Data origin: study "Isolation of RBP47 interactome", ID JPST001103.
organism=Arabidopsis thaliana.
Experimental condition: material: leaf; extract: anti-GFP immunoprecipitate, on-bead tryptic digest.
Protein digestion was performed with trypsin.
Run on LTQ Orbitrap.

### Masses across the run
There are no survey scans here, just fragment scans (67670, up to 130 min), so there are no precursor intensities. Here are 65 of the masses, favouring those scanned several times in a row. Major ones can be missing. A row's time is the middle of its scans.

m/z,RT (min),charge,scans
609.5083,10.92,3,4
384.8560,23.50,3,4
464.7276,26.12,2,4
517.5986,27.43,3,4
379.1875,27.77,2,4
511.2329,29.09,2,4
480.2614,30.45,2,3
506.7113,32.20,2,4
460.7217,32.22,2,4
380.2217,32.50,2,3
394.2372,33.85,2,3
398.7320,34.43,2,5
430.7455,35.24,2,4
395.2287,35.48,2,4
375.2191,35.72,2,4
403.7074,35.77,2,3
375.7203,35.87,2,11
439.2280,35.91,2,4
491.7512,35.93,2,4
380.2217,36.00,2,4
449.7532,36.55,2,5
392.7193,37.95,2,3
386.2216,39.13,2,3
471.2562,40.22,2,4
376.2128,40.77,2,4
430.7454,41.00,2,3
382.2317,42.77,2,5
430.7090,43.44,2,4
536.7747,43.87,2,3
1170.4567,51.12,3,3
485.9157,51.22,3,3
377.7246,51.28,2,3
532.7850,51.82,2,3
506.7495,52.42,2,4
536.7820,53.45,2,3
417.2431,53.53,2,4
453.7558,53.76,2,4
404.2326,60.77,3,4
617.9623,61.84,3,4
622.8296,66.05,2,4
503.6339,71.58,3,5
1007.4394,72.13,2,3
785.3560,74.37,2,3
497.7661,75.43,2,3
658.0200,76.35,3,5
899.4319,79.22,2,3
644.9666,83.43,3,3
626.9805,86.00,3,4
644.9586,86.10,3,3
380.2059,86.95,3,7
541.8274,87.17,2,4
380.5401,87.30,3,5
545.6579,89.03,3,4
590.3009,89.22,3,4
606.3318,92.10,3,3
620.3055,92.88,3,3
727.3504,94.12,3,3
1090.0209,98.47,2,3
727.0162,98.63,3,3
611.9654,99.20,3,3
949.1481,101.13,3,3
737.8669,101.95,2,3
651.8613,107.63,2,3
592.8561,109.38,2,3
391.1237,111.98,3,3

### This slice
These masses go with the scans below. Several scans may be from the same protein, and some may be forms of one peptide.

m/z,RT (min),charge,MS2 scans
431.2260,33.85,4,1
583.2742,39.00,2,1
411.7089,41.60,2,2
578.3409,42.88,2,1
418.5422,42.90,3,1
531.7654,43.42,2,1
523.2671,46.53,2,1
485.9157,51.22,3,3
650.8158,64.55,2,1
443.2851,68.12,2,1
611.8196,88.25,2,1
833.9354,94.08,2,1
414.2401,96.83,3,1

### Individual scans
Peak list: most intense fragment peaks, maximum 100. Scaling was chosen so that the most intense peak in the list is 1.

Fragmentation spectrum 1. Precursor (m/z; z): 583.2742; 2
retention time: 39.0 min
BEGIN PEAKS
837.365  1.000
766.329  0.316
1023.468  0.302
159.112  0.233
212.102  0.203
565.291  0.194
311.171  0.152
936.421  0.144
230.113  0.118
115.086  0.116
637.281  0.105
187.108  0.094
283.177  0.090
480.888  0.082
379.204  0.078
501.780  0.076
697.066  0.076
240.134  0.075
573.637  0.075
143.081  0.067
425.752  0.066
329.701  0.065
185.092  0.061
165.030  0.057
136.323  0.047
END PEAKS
Match: AASVAEEETMK (confidence 99%)
Protein: GLABROUS1 enhancer-binding protein (GEBP, Q9ASZ1)
Matched peaks:
- a2, 115.09
- b2, 143.08
- internal-SV-CO, 159.11
- internal-SV, 187.11
- b3-H2O, 212.10
- b3, 230.11
- b4-H2O, 311.17
- y3, 379.20
- y5, 637.28
- y6, 766.33
- y7, 837.37
- y8, 936.42
- y9, 1023.47

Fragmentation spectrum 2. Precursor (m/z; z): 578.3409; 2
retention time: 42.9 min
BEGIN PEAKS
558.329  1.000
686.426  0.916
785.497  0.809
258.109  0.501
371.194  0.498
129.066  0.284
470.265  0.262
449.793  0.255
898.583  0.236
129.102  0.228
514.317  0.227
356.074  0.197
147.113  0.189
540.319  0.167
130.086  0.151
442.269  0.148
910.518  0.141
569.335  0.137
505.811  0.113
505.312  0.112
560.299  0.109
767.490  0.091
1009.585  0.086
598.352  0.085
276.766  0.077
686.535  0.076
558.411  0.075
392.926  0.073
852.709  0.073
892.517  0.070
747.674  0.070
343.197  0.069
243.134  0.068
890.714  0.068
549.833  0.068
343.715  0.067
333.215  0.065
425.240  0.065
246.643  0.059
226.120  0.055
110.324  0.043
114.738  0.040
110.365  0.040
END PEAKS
Match: GAELVKPGASVK (confidence 99%)
Matched peaks:
- b2, 129.07
- y1-H2O, 129.10
- y1-NH3, 130.09
- y1, 147.11
- internal-PGA, 226.12
- internal-EL, 243.13
- b3, 258.11
- y3, 333.22
- y7++, 343.72
- b4, 371.19
- a5, 442.27
- y9++, 449.79
- b5, 470.27
- y10-H2O++, 505.31
- y10-NH3++, 505.81
- y10++, 514.32
- y6-H2O, 540.32
- y11++, 549.83
- y6, 558.33
- p-H2O++, 569.34
- b6, 598.35
- y7, 686.43
- y8-H2O, 767.49
- y8, 785.50
- y9, 898.58
- b10, 910.52
- b11, 1009.59

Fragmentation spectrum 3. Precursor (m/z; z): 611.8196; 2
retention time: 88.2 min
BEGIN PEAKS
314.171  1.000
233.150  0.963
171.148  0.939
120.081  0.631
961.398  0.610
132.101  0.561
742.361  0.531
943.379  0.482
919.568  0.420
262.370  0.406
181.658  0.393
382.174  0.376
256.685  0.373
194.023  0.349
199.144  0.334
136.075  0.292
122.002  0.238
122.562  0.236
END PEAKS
Match: VVDVGGGTGFTTL (confidence 90%)
Protein: 2-methyl-6-phytyl-1,4-hydroquinone methyltransferase, chloroplastic (VTE3, Q9LY74)
Matched peaks:
- Imm-F, 120.08
- y1, 132.10
- a2, 171.15
- b2, 199.14
- y2, 233.15
- b3, 314.17

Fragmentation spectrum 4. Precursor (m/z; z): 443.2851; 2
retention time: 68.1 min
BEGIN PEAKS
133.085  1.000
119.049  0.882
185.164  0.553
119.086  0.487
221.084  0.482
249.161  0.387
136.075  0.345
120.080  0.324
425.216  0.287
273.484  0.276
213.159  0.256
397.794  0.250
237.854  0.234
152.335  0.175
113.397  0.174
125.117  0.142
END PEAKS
Match: no confident match

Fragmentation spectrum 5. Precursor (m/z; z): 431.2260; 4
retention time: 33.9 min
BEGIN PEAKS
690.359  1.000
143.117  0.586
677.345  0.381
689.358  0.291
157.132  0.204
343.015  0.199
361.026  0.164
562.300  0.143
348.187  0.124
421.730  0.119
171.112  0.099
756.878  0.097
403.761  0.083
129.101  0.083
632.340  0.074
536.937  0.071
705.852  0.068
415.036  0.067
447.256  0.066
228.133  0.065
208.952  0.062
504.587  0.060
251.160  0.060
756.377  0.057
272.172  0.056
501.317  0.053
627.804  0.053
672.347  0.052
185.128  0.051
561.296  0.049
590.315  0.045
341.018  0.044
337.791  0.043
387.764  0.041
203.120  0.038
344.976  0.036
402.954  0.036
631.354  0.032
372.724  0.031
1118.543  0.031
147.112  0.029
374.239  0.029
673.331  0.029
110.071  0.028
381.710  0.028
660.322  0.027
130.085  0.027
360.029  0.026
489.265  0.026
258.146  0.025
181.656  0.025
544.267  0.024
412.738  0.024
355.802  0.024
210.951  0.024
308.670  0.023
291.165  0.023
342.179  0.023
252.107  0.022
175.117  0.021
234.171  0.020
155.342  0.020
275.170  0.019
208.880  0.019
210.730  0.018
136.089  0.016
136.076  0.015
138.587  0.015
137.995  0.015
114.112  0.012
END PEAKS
Match: IPTGVHEEDKDTKPR (confidence 99%)
Protein: FAM10 family protein At4g22670 (At4g22670, Q93YR3)
Matched peaks:
- Imm-H, 110.07
- y1, 175.12
- y4++, 251.16
- y2, 272.17
- y5++, 308.67
- y6++, 372.72
- y14++++, 402.95
- y7-NH3++, 421.73
- y4, 501.32
- y13+++, 504.59
- y14+++, 536.94
- y10++, 627.80
- y11++, 677.35
- y12++, 705.85
- y13++, 756.38
- y13++ M+1, 756.88

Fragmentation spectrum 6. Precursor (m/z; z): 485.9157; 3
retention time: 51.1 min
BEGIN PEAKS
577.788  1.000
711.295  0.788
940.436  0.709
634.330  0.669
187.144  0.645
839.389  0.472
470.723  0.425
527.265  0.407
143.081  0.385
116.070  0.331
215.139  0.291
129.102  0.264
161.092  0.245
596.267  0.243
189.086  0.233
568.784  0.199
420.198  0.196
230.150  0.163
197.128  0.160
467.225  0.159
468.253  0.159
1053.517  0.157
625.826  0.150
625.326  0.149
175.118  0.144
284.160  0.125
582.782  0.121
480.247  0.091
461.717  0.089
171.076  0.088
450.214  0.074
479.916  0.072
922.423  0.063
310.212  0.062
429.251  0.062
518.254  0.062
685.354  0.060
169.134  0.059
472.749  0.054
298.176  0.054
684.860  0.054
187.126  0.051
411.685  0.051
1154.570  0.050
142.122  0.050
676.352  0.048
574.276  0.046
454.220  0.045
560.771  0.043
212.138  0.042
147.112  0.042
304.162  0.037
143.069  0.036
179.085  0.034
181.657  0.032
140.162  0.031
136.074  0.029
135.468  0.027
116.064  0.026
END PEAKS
Match: STLTLTKDEYER (confidence 99%)
Matched peaks:
- Imm-Y, 136.07
- a2, 161.09
- b2-H2O, 171.08
- y1, 175.12
- internal-TL-CO, 187.14
- b2, 189.09
- internal-TL-H2O, 197.13
- internal-TK-H2O, 212.14
- internal-TL, 215.14
- internal-TK, 230.15
- b3-H2O, 284.16
- y2, 304.16
- y6-NH3++, 411.69
- y6++, 420.20
- y7-H2O++, 461.72
- y3, 467.23
- y7++, 470.72
- p-H2O+++, 479.92
- p-H2O+++ M+1, 480.25
- y8-H2O++, 518.25
- y8++, 527.27
- y9-H2O++, 568.78
- y9++, 577.79
- y4, 596.27
- y10-H2O++, 625.33
- y10-H2O++ M+1, 625.83
- y10++, 634.33
- y11++, 684.86
- y5, 711.30
- y6, 839.39
- y7-H2O, 922.42
- y7, 940.44
- y8, 1053.52
- y9, 1154.57

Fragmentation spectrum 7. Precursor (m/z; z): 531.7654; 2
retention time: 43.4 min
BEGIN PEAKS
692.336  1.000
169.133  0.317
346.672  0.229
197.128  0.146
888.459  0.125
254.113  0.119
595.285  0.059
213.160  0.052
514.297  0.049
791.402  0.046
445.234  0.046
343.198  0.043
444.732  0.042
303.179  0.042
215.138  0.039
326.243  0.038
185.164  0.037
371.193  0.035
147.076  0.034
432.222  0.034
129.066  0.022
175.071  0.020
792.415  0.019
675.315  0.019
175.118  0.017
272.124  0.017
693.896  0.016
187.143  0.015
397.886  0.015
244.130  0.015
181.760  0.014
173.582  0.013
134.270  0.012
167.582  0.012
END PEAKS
Match: SSPVPYEGAR (confidence 99%)
Protein: Protein disulfide-isomerase like 2-2 (PDIL2-2, Q9MAU6)
Matched peaks:
- internal-GA, 129.07
- a2, 147.08
- internal-PV-CO, 169.13
- b2, 175.07
- y1, 175.12
- internal-PV, 197.13
- a3, 244.13
- b3-H2O, 254.11
- b3, 272.12
- y3, 303.18
- a4, 343.20
- y6++, 346.67
- b4, 371.19
- y4, 432.22
- y8++, 444.73
- y8++ M+1, 445.23
- y5, 595.29
- y6-NH3, 675.32
- y6, 692.34
- y7, 791.40
- y8, 888.46

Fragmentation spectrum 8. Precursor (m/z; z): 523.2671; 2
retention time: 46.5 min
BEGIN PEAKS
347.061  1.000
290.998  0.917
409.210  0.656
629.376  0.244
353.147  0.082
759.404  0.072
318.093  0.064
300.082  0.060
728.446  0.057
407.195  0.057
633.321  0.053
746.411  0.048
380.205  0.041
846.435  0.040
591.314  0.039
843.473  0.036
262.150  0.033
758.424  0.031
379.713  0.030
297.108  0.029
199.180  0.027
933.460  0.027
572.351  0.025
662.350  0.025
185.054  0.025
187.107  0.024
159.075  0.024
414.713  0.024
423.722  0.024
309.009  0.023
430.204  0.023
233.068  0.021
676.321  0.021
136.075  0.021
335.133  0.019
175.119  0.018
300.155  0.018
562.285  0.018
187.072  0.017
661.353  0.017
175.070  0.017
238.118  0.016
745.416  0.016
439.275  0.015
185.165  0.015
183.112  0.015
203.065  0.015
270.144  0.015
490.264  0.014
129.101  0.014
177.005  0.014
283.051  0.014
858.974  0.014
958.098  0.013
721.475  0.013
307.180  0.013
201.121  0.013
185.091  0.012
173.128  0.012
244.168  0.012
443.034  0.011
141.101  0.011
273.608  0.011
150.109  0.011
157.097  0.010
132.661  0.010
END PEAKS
Match: DSDVGANVIR (confidence 90%)
Protein: DNA-directed RNA polymerase I subunit 1 (NRPA1, Q9SVY0)
Matched peaks:
- a2, 175.07
- y1, 175.12
- b2-H2O, 185.05
- b2, 203.07
- b3-H2O, 300.08
- b3, 318.09
- y5, 572.35
- y6, 629.38
- y7, 728.45
- y8, 843.47

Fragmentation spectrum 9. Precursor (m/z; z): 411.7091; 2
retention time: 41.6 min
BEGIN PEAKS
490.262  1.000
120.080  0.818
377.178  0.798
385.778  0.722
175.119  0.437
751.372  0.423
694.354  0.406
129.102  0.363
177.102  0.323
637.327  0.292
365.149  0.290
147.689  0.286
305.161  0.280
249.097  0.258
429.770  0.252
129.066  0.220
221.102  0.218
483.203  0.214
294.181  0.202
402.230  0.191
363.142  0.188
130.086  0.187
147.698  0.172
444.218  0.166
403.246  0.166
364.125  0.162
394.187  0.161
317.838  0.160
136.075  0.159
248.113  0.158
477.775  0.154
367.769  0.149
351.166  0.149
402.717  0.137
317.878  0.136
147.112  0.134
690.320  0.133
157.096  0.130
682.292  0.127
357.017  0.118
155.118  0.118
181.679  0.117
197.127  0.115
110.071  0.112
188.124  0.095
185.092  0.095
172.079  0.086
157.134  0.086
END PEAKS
Match: AGGFISDR (confidence 99%)
Protein: DNA-directed RNA polymerase I subunit 1 (NRPA1, Q9SVY0)
Matched peaks:
- Imm-F, 120.08
- b2, 129.07
- y1, 175.12
- y3, 377.18
- y4, 490.26
- y5, 637.33
- y6, 694.35
- y7, 751.37

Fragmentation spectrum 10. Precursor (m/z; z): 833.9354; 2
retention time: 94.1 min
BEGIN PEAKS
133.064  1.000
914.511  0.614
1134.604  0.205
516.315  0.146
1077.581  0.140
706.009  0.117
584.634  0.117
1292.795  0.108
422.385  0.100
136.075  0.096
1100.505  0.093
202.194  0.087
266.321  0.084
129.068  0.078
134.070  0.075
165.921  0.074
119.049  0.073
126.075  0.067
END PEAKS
Match: VGVGGYGYPAMVALNAK (confidence 90%)
Protein: Protein disulfide-isomerase like 2-2 (PDIL2-2, Q9MAU6)
Matched peaks:
- Imm-Y, 136.08
- y5, 516.32
- y9, 914.51
- y10, 1077.58
- y11, 1134.60

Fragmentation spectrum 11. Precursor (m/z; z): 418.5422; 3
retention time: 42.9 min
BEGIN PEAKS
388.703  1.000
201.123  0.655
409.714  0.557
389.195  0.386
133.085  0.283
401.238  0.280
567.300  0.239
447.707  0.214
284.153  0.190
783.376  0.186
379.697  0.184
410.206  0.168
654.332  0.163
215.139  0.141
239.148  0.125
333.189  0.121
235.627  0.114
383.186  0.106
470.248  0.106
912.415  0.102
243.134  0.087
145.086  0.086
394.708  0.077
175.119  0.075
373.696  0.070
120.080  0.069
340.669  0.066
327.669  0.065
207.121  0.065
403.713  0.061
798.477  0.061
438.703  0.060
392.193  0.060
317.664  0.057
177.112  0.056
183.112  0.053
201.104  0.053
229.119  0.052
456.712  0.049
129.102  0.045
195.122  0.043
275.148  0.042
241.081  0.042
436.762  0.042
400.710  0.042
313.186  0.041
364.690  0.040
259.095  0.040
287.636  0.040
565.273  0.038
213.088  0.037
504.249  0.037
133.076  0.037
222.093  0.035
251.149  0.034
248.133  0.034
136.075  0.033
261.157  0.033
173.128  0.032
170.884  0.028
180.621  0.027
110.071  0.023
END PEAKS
Match: DLIEESPHSAR (confidence 99%)
Protein: Actin-related protein 4 (ARP4, Q84M92)
Matched peaks:
- Imm-H, 110.07
- y1, 175.12
- a2, 201.12
- b2, 229.12
- y4++, 235.63
- y5-H2O++, 275.15
- y5++, 284.15
- y6++, 327.67
- y3, 333.19
- y7-H2O++, 383.19
- y7++, 392.19
- y8-H2O++, 447.71
- y8++, 456.71
- y4, 470.25
- y9-H2O++, 504.25
- y5, 567.30
- y6, 654.33
- y7, 783.38
- y8, 912.42

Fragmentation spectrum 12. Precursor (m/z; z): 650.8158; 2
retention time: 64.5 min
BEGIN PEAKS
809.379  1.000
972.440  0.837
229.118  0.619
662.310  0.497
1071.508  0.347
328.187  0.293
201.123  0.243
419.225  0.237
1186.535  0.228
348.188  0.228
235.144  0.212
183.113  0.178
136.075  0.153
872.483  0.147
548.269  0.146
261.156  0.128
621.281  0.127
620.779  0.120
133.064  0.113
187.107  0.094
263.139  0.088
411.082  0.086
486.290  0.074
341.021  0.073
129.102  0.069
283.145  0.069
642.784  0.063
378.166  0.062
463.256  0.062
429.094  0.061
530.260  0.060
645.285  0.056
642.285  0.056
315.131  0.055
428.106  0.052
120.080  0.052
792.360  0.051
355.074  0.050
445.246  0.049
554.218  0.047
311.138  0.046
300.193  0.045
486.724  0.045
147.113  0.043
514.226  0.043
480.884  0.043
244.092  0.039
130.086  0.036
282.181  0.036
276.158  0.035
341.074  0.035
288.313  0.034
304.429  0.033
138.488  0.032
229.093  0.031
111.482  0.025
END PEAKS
Match: no confident match
Some peaks fit a peptide that may have been co-isolated: IDVYFNEASGGK (2+, m/z 650.31): y1 147.11, b2 229.12, y3 261.16, b3 328.19, y4 348.19, y5 419.23, y6 548.27, y7 662.31, y8 809.38, y9 972.44, y10 1071.51, y11 1186.54

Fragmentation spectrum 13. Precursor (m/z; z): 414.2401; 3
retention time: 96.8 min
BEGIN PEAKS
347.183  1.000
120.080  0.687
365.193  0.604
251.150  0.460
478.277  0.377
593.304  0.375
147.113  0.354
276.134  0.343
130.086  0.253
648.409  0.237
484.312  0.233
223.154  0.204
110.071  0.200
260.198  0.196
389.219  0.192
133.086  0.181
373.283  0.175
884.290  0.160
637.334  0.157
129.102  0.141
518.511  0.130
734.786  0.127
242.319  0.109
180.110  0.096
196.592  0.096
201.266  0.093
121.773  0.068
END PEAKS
Match: HLNLDFQLIK (confidence 99%)
Protein: Large ribosomal subunit protein uL6z/uL6y (RPL9B, P49209) (or a close relative)
Matched peaks:
- Imm-H, 110.07
- Imm-F, 120.08
- y1-H2O, 129.10
- y1-NH3, 130.09
- y1, 147.11
- a2, 223.15
- b2, 251.15
- y2, 260.20
- internal-FQ, 276.13
- b3-H2O, 347.18
- b3, 365.19
- y3, 373.28
- internal-FQL, 389.22
- b4, 478.28
- y4-NH3, 484.31
- b5, 593.30
- y5, 648.41

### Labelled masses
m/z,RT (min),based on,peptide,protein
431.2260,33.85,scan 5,IPTGVHEEDKDTKPR,At4g22670
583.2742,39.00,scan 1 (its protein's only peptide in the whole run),AASVAEEETMK,GEBP (rests on one peptide)
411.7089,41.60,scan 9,AGGFISDR,NRPA1
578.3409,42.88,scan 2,GAELVKPGASVK,-
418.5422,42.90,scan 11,DLIEESPHSAR,ARP4
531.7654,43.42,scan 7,SSPVPYEGAR,PDIL2-2
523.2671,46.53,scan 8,DSDVGANVIR,NRPA1
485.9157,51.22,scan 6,STLTLTKDEYER,-
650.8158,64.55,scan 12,unknown,-
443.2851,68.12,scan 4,unknown,-
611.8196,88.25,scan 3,VVDVGGGTGFTTL,VTE3
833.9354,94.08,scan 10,VGVGGYGYPAMVALNAK,PDIL2-2
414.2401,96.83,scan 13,HLNLDFQLIK,RPL9B (or a close relative)

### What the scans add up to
- Scans 7 and 10: 2 peptides of Protein disulfide-isomerase like 2-2 (PDIL2-2, Q9MAU6). These scans cover residues 251-260 and 353-369 of its 447 residues.
- Scans 8 and 9: 2 peptides of DNA-directed RNA polymerase I subunit 1 (NRPA1, Q9SVY0). These scans cover residues 238-247 and 991-998 of its 1670 residues.